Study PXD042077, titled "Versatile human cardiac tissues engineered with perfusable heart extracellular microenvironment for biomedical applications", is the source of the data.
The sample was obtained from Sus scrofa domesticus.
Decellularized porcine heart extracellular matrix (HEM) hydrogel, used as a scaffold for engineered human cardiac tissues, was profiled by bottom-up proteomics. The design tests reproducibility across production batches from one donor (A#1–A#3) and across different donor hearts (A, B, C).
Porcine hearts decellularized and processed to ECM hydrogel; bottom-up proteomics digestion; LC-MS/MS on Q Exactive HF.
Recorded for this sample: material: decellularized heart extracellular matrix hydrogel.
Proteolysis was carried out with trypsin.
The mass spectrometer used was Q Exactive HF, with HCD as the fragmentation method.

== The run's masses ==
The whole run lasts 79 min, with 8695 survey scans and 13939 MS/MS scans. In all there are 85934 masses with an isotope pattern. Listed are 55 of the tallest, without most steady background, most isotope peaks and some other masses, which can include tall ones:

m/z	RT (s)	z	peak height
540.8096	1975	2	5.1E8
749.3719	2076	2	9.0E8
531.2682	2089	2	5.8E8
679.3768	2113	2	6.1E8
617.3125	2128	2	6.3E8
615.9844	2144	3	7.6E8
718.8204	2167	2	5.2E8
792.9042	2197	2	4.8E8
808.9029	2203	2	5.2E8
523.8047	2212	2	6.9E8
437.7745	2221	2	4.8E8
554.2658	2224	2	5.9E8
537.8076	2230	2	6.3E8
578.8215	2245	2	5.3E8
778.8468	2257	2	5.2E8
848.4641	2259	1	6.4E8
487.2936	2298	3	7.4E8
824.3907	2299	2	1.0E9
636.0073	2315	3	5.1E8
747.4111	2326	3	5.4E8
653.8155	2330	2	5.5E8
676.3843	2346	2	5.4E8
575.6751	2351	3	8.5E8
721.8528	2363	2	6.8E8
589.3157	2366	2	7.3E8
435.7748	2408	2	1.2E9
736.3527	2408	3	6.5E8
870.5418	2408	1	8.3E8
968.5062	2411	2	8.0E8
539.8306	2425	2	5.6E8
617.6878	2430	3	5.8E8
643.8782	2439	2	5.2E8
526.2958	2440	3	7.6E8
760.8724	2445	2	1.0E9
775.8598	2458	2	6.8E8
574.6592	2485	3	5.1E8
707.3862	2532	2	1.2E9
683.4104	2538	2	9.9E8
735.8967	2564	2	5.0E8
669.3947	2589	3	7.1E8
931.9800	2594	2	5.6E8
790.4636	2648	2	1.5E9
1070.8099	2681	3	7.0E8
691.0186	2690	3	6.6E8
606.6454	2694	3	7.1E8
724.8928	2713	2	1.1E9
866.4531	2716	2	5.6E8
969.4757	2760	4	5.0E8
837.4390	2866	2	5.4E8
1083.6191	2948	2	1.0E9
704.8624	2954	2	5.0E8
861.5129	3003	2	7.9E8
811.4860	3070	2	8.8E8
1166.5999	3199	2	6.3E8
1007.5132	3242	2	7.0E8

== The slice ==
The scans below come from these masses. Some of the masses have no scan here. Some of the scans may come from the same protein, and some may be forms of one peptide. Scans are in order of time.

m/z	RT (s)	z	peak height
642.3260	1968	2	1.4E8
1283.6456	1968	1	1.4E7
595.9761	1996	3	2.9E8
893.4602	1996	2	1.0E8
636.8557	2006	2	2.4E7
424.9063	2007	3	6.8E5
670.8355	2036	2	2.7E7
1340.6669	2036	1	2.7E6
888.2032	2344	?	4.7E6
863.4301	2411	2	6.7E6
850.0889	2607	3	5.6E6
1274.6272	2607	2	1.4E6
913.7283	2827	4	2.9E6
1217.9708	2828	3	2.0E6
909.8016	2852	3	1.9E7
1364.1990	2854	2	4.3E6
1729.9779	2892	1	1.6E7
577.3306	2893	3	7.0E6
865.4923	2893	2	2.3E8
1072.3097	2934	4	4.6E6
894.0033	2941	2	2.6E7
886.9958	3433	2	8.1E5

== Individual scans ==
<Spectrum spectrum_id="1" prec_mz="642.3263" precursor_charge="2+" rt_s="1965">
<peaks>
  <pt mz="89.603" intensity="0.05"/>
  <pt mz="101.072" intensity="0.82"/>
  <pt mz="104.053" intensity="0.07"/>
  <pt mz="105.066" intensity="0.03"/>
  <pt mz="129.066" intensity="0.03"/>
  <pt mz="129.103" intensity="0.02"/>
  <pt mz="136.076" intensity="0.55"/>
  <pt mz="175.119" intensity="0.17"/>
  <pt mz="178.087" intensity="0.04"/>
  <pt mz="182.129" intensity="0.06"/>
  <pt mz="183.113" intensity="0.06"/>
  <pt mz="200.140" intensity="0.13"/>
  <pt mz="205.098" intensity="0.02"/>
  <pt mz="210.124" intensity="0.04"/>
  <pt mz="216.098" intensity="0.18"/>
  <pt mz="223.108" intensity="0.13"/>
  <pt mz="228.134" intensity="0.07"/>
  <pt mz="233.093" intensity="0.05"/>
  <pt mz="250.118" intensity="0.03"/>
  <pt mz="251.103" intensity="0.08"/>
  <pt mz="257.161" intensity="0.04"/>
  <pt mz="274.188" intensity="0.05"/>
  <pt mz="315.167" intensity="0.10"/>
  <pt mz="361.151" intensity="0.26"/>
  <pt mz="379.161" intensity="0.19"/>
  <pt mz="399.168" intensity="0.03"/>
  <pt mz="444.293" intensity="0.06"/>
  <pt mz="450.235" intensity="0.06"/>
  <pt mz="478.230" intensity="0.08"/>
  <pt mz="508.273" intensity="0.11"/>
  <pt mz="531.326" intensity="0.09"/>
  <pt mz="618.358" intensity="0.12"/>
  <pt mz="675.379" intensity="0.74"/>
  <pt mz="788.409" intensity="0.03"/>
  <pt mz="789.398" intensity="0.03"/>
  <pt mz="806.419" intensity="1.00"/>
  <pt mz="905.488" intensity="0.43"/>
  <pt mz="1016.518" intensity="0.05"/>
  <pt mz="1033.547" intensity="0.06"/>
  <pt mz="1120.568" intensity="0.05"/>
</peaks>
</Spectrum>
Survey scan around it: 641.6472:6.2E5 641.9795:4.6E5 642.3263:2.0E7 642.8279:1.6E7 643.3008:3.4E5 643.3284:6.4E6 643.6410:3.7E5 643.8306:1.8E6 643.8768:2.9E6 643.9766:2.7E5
Labelled peaks: 175.12 [y1], 274.19 [y2], 444.29 [y4], 531.33 [y5], 618.36 [y6], 675.38 [y7], 806.42 [y8], 905.49 [y9], 1033.55 [y10], 251.10 [b2], 379.16 [b3], 478.23 [b4], 257.16 [y2-NH3], 788.41 [y8-H2O], 789.40 [y8-NH3], 1016.52 [y10-NH3], 508.27 [y10-H2O++], 233.09 [b2-H2O], 361.15 [b3-H2O], 223.11 [a2], 450.24 [a4], 200.14 [internal QV-CO], 216.10 [internal SQ], 228.13 [internal QV], 315.17 [internal SQV], 101.07 [imm Q], 104.05 [imm M], 136.08 [imm Y]
Likeliest peptide: YSQVMGSSGIVR (0.99)
From: Collagen alpha-3(VI) chain (COL6A3, A0A8D0XST9)

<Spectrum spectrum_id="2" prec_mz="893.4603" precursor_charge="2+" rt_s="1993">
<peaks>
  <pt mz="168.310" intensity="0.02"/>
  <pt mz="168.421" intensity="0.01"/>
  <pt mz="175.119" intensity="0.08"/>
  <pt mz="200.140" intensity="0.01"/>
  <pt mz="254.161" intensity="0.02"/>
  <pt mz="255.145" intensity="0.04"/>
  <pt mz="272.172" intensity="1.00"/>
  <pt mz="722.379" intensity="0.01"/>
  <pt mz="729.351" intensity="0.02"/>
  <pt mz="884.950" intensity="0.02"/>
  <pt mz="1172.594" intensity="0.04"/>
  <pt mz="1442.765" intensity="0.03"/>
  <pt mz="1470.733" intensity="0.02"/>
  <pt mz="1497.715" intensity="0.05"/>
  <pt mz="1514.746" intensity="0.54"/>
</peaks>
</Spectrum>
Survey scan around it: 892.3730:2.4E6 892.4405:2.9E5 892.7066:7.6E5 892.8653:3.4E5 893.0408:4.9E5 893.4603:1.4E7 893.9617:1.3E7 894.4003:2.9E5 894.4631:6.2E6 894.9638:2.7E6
Labelled peaks: 175.12 [y1], 272.17 [y2], 722.38 [y12++], 729.35 [b6], 1514.75 [b13], 254.16 [y2-H2O], 255.15 [y2-NH3], 1497.72 [b13-NH3], 200.14 [a2], 884.95 [parent-NH3++]
Likeliest peptide: NIDRTELQTITNDPR (0.90)
From: Collagen alpha-3(VI) chain (COL6A3, A0A8D0XST9)

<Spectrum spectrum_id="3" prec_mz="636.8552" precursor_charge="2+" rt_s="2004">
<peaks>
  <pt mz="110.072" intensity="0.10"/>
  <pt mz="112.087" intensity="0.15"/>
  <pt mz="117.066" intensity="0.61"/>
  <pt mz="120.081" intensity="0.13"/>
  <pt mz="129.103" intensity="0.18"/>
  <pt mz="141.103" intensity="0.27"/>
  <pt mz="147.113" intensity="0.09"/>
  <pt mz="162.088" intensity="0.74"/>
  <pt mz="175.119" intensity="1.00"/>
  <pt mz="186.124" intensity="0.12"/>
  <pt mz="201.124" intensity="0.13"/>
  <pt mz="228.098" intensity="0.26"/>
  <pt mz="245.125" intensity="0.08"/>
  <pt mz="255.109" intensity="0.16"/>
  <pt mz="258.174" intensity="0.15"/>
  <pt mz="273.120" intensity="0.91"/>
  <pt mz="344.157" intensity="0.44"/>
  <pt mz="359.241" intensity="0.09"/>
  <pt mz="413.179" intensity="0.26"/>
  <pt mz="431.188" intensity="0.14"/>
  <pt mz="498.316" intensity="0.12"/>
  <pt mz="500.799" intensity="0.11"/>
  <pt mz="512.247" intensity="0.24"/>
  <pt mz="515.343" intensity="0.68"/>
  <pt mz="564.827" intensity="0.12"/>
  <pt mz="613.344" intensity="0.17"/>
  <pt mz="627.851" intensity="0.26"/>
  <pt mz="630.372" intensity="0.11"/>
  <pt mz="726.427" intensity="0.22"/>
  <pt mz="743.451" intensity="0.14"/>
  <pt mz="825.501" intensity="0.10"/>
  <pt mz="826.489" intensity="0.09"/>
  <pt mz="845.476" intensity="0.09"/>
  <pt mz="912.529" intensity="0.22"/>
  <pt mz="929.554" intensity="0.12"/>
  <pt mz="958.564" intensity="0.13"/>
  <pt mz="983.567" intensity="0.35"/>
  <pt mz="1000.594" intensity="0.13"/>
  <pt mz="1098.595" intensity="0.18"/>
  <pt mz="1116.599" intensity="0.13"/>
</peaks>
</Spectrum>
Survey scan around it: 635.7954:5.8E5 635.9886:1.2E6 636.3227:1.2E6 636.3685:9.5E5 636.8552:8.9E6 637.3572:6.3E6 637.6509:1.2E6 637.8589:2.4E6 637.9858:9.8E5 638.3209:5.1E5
Labelled peaks: 175.12 [y1], 515.34 [y4], 630.37 [y5], 743.45 [y6], 929.55 [y8], 1000.59 [y9], 500.80 [y9++], 564.83 [y10++], 273.12 [b2], 344.16 [b3], 431.19 [b4], 1098.60 [b10], 498.32 [y4-NH3], 613.34 [y5-NH3], 726.43 [y6-NH3], 825.50 [y7-NH3], 912.53 [y8-NH3], 983.57 [y9-NH3], 255.11 [b2-H2O], 413.18 [b4-H2O], 512.25 [b5-H2O], 117.07 [a1], 245.13 [a2], 627.85 [parent-H2O++], 112.09 [imm R-NH3]
Likeliest peptide: (+57.02)-SQASVLDAIRR (0.90)
From: Collagen alpha-3(VI) chain (COL6A3, A0A8D0XST9)

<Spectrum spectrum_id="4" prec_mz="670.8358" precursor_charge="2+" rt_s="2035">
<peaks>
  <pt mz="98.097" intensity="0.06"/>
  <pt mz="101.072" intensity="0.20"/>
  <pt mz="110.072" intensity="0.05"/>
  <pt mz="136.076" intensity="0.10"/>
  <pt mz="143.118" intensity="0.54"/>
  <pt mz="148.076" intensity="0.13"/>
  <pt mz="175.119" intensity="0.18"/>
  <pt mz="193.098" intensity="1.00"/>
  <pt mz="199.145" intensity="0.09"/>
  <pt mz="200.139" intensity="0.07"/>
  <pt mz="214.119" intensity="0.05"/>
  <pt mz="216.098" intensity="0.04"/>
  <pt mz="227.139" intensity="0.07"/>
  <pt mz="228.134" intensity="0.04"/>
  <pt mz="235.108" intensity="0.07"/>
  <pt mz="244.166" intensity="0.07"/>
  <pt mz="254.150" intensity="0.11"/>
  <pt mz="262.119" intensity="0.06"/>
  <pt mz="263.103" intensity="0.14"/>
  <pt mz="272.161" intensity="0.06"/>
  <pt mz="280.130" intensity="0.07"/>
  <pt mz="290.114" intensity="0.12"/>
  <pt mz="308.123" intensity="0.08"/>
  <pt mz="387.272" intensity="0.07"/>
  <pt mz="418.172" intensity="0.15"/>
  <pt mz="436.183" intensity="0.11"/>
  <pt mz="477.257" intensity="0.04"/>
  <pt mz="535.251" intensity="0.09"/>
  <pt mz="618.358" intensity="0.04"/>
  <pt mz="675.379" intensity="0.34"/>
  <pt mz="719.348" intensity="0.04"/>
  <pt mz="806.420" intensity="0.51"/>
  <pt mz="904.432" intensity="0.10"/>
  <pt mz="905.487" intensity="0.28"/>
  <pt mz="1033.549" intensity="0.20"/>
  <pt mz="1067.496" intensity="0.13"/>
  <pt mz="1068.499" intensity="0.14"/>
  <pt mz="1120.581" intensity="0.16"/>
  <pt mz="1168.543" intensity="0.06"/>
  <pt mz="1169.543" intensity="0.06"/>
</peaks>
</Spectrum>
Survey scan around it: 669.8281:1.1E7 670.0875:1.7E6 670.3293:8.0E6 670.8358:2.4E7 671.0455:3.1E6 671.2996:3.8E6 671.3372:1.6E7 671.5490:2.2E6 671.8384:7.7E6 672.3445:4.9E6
Against scan 1, the neutral mass is about 57.02 Da heavier. The peaks in common include that scan's y1, y6, y7, y8, y9 and y10. Moved by the same mass: that scan's b2 to 308.12, b3 to 436.18, b4 to 535.25.
Labelled peaks: 175.12 [y1], 387.27 [y3], 618.36 [y6], 675.38 [y7], 806.42 [y8], 905.49 [y9], 1033.55 [y10], 1120.58 [y11], 308.12 [b2], 436.18 [b3], 535.25 [b4], 290.11 [b2-H2O], 418.17 [b3-H2O], 193.10 [a1], 280.13 [a2], 200.14 [internal QV-CO], 216.10 [internal SQ], 228.13 [internal QV], 101.07 [imm Q], 136.08 [imm Y]
Likeliest peptide: (+57.02)-YSQVMGSSGIVR (0.85)
From: Collagen alpha-3(VI) chain (COL6A3, A0A8D0XST9)

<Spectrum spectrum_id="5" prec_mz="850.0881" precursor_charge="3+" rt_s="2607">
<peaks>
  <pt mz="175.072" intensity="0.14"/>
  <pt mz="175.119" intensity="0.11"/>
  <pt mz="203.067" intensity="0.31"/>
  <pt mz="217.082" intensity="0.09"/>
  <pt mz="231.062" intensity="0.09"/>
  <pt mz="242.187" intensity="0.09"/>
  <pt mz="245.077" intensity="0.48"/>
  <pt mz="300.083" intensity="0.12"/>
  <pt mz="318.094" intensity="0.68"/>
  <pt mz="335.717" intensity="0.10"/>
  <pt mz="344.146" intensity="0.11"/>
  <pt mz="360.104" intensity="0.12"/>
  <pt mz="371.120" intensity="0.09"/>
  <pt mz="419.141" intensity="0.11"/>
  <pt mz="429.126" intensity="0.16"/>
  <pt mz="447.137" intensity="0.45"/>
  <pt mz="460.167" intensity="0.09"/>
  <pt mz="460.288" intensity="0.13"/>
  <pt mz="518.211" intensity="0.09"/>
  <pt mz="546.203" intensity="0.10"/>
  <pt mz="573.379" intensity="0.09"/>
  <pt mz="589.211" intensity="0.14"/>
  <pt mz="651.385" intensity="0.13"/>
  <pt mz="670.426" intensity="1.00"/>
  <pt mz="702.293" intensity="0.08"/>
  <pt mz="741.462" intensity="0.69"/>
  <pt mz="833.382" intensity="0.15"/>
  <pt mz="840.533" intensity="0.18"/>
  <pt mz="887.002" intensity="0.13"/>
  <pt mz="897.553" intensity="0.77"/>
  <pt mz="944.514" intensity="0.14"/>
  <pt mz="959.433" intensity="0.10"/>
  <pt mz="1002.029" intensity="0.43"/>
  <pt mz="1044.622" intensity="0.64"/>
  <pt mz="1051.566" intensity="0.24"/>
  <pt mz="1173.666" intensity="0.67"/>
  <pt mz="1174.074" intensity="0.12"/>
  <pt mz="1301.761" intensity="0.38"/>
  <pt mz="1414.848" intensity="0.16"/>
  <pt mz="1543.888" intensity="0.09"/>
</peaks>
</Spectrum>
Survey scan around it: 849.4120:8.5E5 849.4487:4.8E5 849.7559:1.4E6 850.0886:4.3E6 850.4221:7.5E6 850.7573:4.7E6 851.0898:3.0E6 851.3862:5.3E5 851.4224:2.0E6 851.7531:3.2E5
Labelled peaks: 175.12 [y1], 460.29 [y4], 573.38 [y5], 670.43 [y6], 335.72 [y6++], 741.46 [y7], 840.53 [y8], 897.55 [y9], 1044.62 [y10], 1173.67 [y11], 1301.76 [y12], 651.39 [y12++], 1414.85 [y13], 1543.89 [y14], 887.00 [y17++], 944.51 [y18++], 1002.03 [y19++], 1051.57 [y20++], 203.07 [b2], 318.09 [b3], 447.14 [b4], 546.20 [b5], 300.08 [b3-H2O], 429.13 [b4-H2O], 175.07 [a2], 419.14 [a4], 518.21 [a5], 217.08 [internal DE-CO], 231.06 [internal DD], 242.19 [internal LK], 245.08 [internal DE], 344.15 [internal DEV], 360.10 [internal DDE]
Likeliest peptide: SDDEVDDSAAELKQ(+0.98)FGVAPLTIAR (0.99)
From: Collagen alpha-3(VI) chain (COL6A3, A0A8D0XST9)

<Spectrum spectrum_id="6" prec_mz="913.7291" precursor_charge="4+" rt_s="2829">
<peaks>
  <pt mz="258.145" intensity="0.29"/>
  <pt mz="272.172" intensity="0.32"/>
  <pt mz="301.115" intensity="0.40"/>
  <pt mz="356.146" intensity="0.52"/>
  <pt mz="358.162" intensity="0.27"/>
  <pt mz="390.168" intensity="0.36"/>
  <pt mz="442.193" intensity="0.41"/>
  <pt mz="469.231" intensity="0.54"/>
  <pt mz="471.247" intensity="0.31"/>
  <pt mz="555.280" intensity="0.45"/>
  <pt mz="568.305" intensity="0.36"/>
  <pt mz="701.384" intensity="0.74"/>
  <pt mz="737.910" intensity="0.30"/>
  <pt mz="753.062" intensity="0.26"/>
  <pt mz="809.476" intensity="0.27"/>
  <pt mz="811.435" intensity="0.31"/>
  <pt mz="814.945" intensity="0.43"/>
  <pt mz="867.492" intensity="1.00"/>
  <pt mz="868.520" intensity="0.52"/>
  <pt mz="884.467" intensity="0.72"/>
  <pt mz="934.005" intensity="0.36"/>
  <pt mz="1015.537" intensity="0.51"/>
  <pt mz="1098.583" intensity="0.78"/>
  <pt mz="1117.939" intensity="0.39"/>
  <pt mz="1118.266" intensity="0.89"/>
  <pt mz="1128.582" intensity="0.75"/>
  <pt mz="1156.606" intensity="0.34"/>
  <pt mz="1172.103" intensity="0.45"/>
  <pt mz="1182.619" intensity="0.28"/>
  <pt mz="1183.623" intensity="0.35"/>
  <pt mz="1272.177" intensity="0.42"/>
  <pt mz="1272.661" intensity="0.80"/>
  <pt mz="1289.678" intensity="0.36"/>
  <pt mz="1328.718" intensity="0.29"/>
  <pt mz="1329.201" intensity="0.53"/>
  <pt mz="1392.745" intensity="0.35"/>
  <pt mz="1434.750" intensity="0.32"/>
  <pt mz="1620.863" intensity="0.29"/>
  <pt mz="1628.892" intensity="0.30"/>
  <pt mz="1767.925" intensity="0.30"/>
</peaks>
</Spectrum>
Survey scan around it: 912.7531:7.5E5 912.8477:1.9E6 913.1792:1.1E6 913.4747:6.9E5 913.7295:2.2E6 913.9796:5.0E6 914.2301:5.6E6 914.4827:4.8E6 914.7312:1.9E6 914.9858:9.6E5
Labelled peaks: 701.38 [y6], 1434.75 [y12], 1620.86 [y14], 1767.93 [y15], 884.47 [y15++], 934.01 [y16++], 1015.54 [y17++], 1128.58 [y19++], 1172.10 [y20++], 1328.72 [y23++], 1392.75 [y24++], 1117.94 [y29+++], 301.12 [b3], 258.15 [y2-NH3], 356.15 [internal PEE], 390.17 [internal PEY], 469.23 [internal PEEL], 471.25 [internal EELV], 555.28 [internal PSLEQ], 1118.27 [y29+++ isotope]
Likeliest peptide: NADPEELVKISLSPEYVFSVSTFRELPSLEQK (0.90)
From: Collagen alpha-3(VI) chain (COL6A3, A0A8D0XST9)

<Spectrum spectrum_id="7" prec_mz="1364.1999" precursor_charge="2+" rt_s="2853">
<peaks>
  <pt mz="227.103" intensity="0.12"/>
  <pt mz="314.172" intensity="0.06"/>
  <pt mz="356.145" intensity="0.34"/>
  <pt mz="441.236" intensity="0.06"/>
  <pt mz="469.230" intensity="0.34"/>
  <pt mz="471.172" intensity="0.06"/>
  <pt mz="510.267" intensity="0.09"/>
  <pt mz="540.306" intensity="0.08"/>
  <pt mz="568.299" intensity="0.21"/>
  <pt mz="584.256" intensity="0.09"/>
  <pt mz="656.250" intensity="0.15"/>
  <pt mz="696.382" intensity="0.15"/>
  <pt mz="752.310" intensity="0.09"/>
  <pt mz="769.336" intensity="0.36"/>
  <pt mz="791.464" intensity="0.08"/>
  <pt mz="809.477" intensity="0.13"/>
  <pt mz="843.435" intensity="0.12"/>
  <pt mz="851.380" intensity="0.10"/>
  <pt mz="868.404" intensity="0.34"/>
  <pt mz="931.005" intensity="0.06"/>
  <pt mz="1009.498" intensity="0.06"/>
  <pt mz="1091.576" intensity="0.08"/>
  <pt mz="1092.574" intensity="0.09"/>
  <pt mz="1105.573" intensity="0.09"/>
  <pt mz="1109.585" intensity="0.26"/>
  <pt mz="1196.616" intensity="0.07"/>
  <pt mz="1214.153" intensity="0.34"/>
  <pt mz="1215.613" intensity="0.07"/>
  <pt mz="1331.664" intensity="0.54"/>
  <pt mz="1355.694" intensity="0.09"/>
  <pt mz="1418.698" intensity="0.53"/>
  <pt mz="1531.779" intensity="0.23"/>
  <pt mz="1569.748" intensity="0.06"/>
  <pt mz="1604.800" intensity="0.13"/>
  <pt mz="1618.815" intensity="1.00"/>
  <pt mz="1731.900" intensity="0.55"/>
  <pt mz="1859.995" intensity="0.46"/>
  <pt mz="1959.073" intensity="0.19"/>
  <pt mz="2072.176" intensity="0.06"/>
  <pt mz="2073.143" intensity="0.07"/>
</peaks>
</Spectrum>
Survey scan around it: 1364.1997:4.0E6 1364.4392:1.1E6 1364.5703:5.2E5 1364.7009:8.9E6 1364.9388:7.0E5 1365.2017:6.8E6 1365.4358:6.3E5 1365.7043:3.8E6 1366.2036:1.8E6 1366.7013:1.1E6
Labelled peaks: 510.27 [y4], 843.44 [y7], 1105.57 [y9], 1331.66 [y11], 1418.70 [y12], 1531.78 [y13], 1618.82 [y14], 1731.90 [y15], 1860.00 [y16], 1959.07 [y17], 1214.15 [y21++], 656.25 [b6], 769.34 [b7], 868.40 [b8], 1109.59 [b10], 1196.62 [b11], 752.31 [b7-NH3], 851.38 [b8-NH3], 1091.58 [b10-H2O], 1355.69 [parent-NH3++], 227.10 [internal PE], 356.15 [internal PEE], 469.23 [internal PEEL], 471.17 [internal DPEE], 568.30 [internal PEELV], 1092.57 [b10-H2O isotope]
Likeliest peptide: NADPEELVKISLSPEYVFSVSTFR (0.99)
From: Collagen alpha-3(VI) chain (COL6A3, A0A8D0XST9)

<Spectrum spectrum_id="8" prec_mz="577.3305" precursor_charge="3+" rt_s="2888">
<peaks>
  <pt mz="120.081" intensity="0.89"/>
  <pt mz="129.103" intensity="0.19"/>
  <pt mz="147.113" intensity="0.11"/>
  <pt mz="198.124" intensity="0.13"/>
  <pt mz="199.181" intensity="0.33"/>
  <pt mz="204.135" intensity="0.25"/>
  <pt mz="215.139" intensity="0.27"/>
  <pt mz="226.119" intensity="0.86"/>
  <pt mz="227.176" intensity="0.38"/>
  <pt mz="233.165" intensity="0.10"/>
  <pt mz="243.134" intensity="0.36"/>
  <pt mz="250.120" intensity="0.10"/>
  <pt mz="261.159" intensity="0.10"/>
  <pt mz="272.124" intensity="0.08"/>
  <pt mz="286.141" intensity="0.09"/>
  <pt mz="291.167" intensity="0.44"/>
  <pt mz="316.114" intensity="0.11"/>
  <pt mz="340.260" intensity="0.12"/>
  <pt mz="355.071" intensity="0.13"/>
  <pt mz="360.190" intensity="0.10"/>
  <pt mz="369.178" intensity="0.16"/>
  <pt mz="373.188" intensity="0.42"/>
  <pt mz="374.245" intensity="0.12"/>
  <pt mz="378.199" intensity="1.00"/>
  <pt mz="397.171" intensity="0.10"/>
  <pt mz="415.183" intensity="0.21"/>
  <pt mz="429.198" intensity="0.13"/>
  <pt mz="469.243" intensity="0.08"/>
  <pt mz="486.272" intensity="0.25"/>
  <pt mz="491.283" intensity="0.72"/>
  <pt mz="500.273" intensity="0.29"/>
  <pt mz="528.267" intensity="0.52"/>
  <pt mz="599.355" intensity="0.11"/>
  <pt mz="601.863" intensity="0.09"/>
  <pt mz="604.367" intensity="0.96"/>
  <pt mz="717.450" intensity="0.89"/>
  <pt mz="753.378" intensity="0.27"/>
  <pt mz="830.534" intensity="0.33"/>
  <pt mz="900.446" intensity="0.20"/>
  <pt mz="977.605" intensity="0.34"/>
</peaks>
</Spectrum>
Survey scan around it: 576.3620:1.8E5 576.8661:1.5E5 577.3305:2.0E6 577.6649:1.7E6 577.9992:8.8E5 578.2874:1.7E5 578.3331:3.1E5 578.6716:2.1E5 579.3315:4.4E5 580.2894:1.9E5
Labelled peaks: 147.11 [y1], 204.14 [y2], 291.17 [y3], 378.20 [y4], 491.28 [y5], 604.37 [y6], 717.45 [y7], 830.53 [y8], 977.61 [y9], 601.86 [y11++], 243.13 [b2], 429.20 [b4], 528.27 [b5], 753.38 [b7], 900.45 [b8], 129.10 [y1-H2O], 360.19 [y4-H2O], 215.14 [a2], 500.27 [a5], 198.12 [internal PQ-CO], 199.18 [internal LI-CO], 226.12 [internal PQ], 227.18 [internal LI], 233.17 [internal FL-CO], 261.16 [internal FL], 286.14 [internal EGV], 316.11 [internal EEG], 340.26 [internal LIL], 373.19 [internal PQF], 374.25 [internal FLI], 415.18 [internal EEGV], 486.27 [internal PQFL], 599.36 [internal PQFLI], 120.08 [imm F]
Likeliest peptide: IEEGVPQFLILISSGK (0.99)
From: Collagen alpha-3(VI) chain (COL6A3, A0A8D0XST9)

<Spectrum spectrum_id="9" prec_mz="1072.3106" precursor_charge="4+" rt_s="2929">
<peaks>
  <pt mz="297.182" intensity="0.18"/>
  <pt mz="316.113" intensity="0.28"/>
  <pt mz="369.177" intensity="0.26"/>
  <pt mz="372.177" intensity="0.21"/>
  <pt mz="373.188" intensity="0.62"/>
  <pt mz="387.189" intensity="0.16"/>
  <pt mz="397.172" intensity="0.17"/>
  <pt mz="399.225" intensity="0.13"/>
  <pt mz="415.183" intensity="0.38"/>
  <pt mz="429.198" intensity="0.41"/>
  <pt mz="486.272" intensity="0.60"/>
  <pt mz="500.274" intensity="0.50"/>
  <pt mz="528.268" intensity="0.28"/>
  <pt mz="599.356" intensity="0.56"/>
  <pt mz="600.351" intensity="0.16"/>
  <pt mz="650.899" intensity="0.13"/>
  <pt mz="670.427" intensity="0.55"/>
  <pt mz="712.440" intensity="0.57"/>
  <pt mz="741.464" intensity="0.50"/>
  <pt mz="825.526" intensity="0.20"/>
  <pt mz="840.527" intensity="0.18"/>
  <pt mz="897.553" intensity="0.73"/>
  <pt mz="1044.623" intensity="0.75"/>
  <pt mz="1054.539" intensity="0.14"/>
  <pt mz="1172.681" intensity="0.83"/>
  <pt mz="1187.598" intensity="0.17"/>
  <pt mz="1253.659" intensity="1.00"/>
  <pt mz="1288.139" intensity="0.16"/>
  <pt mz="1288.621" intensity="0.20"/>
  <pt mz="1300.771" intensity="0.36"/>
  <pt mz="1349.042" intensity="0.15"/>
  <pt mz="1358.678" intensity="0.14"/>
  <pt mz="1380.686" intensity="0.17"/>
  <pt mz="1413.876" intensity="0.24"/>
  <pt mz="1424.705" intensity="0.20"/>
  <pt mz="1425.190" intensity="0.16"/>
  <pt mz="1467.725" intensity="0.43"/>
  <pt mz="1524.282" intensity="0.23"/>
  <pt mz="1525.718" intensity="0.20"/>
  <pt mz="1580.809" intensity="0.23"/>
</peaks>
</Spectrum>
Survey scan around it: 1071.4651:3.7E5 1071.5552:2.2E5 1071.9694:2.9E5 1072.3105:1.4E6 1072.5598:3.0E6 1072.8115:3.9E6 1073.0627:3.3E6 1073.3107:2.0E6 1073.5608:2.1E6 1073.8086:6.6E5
Labelled peaks: 670.43 [y6], 741.46 [y7], 840.53 [y8], 897.55 [y9], 1044.62 [y10], 1172.68 [y11], 1300.77 [y12], 650.90 [y12++], 1413.88 [y13], 1288.14 [y24++], 1380.69 [y26++], 1467.73 [y28++], 1524.28 [y29++], 1580.81 [y30++], 1253.66 [y35+++], 372.18 [b3], 429.20 [b4], 528.27 [b5], 500.27 [a5], 316.11 [internal EEG], 373.19 [internal PQF], 415.18 [internal EEGV], 486.27 [internal PQFL], 599.36 [internal PQFLI], 712.44 [internal PQFLIL]
Likeliest peptide: IEEGVPQFLILISSGKSDDEVDDS(+27.99)AAELKQFGVAPLTIAR (0.15); alternatively IEEGVPQFLILISSGKS(+27.99)DDEVDDSAAELKQFGVAPLTIAR (0.15)
The peaks do not settle the modification site.
From: Collagen alpha-3(VI) chain (COL6A3, A0A8D0XST9), if the peptide is right

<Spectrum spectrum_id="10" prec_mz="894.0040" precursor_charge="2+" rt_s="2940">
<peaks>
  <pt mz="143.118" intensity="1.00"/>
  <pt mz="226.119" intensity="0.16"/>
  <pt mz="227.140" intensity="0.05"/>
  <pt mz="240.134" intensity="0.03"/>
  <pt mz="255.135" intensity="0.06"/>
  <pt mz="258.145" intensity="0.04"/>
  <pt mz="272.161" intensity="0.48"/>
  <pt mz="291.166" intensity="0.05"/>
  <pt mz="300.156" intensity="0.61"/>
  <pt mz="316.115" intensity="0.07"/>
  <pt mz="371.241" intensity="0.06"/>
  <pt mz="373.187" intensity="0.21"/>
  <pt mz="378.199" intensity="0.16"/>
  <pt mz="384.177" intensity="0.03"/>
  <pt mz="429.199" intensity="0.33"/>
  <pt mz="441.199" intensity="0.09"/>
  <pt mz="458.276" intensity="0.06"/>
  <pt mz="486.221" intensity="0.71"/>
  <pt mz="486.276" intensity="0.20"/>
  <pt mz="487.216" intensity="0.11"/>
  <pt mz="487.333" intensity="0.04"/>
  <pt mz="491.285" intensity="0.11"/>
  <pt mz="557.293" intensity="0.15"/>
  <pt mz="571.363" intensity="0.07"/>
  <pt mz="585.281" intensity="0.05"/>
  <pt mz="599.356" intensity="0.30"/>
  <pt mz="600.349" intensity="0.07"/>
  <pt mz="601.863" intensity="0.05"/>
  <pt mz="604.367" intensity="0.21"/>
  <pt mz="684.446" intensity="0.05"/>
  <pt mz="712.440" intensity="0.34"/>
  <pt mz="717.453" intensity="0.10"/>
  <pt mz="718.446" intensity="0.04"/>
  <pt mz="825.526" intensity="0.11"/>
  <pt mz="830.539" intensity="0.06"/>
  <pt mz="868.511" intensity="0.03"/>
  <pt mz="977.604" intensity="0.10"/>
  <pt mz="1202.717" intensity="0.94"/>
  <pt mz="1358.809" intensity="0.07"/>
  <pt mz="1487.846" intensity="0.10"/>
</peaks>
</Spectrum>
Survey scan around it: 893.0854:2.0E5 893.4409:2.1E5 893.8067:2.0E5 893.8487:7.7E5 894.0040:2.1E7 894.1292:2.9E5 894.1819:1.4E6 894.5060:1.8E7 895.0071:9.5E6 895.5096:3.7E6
Against scan 8, this peptide measures about 57.02 Da heavier. The peaks in common include scan 8's y3, y4, y5, y6, y7, y8, y9 and y11++. Shifted by that mass: that scan's b2 to 300.16, b4 to 486.22.
Labelled peaks: 291.17 [y3], 378.20 [y4], 491.29 [y5], 604.37 [y6], 717.45 [y7], 830.54 [y8], 977.60 [y9], 1202.72 [y11], 601.86 [y11++], 1358.81 [y13], 1487.85 [y14], 300.16 [b2], 429.20 [b3], 486.22 [b4], 143.12 [a1], 272.16 [a2], 226.12 [internal PQ], 316.12 [internal EEG], 373.19 [internal PQF], 486.28 [internal PQFL], 599.36 [internal PQFLI], 712.44 [internal PQFLIL]
Likeliest peptide: (+57.02)-IEEGVPQFLILISSGK (0.75)
From: Collagen alpha-3(VI) chain (COL6A3, A0A8D0XST9), if the peptide is right

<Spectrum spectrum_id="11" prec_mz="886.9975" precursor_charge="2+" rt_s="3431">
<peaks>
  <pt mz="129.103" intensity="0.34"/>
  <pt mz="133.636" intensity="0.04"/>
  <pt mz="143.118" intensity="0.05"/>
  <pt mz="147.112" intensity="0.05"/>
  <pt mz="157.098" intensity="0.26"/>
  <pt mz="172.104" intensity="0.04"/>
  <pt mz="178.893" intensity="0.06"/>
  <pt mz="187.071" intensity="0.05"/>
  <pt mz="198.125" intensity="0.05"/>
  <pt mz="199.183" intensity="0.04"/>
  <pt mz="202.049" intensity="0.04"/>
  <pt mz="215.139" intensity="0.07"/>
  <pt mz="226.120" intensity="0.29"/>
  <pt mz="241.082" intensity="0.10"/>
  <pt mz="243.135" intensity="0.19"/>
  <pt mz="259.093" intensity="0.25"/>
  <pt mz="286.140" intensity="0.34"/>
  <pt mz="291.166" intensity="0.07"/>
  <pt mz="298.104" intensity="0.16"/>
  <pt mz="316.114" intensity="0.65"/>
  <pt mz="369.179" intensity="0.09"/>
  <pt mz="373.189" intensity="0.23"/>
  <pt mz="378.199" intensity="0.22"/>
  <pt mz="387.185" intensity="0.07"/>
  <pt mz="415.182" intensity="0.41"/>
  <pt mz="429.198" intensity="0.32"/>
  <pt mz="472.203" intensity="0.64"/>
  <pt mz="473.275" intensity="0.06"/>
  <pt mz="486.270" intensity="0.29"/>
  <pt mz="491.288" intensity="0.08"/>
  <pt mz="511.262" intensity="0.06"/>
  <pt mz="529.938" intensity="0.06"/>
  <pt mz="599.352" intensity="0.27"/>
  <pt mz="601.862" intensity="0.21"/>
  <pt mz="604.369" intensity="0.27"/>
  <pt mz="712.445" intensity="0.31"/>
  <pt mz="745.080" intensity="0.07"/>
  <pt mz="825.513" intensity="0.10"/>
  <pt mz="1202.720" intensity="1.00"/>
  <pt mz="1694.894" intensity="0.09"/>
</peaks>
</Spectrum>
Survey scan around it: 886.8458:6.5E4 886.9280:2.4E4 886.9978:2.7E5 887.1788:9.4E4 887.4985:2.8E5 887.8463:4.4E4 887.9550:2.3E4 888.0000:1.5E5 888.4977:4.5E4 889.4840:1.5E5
Against scan 8, this peptide measures about 43.01 Da heavier. Shared peaks include scan 8's y1, y3, y4, y5, y6 and y11++. Moved by the same mass: scan 8's b2 to 286.14, b4 to 472.20.
Labelled peaks: 147.11 [y1], 291.17 [y3], 378.20 [y4], 491.29 [y5], 604.37 [y6], 1202.72 [y11], 601.86 [y11++], 157.10 [b1], 286.14 [b2], 415.18 [b3], 472.20 [b4], 473.28 [y5-H2O], 129.10 [a1], 387.19 [a3], 187.07 [internal EG], 198.13 [internal PQ-CO], 226.12 [internal PQ], 241.08 [internal EE-H2O], 259.09 [internal EE], 298.10 [internal EEG-H2O], 316.11 [internal EEG], 373.19 [internal PQF], 486.27 [internal PQFL], 712.45 [internal PQFLIL]
Likeliest peptide: (+43.01)-IEEGVPQFLILISSGK (0.90)
From: Collagen alpha-3(VI) chain (COL6A3, A0A8D0XST9)

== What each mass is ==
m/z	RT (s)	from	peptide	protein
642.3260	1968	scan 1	YSQVMGSSGIVR	COL6A3
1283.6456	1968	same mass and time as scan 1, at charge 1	YSQVMGSSGIVR	COL6A3
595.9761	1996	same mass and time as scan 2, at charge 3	NIDRTELQTITNDPR	COL6A3
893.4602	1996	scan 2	NIDRTELQTITNDPR	COL6A3
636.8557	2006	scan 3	(+57.02)-SQASVLDAIRR	COL6A3
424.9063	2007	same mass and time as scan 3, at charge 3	(+57.02)-SQASVLDAIRR	COL6A3
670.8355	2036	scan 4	(+57.02)-YSQVMGSSGIVR	COL6A3
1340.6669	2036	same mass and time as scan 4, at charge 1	(+57.02)-YSQVMGSSGIVR	COL6A3
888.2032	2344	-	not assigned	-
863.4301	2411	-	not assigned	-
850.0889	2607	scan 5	SDDEVDDSAAELKQ(+0.98)FGVAPLTIAR	COL6A3
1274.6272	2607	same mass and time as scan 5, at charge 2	SDDEVDDSAAELKQ(+0.98)FGVAPLTIAR	COL6A3
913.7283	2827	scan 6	NADPEELVKISLSPEYVFSVSTFRELPSLEQK	COL6A3
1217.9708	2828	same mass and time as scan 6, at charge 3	NADPEELVKISLSPEYVFSVSTFRELPSLEQK	COL6A3
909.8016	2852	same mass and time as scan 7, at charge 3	NADPEELVKISLSPEYVFSVSTFR	COL6A3
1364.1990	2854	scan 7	NADPEELVKISLSPEYVFSVSTFR	COL6A3
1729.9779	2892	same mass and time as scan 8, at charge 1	IEEGVPQFLILISSGK	COL6A3
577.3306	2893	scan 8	IEEGVPQFLILISSGK	COL6A3
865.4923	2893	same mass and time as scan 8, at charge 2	IEEGVPQFLILISSGK	COL6A3
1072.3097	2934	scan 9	IEEGVPQFLILISSGKSDDEVDDS(+27.99)AAELKQFGVAPLTIAR (only a guess)	COL6A3, if the peptide is right
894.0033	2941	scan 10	(+57.02)-IEEGVPQFLILISSGK (uncertain)	COL6A3, if the peptide is right
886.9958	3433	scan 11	(+43.01)-IEEGVPQFLILISSGK	COL6A3

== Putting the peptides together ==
- Scans 1, 2, 3, 4, 5, 6, 7, 8 and 11: 7 peptides of Collagen alpha-3(VI) chain (COL6A3, A0A8D0XST9). These scans cover residues 1331-1402, 1494-1504, 1558-1569 and 1576-1590 of its 3191 residues. Scans 9 and 10 may belong here too.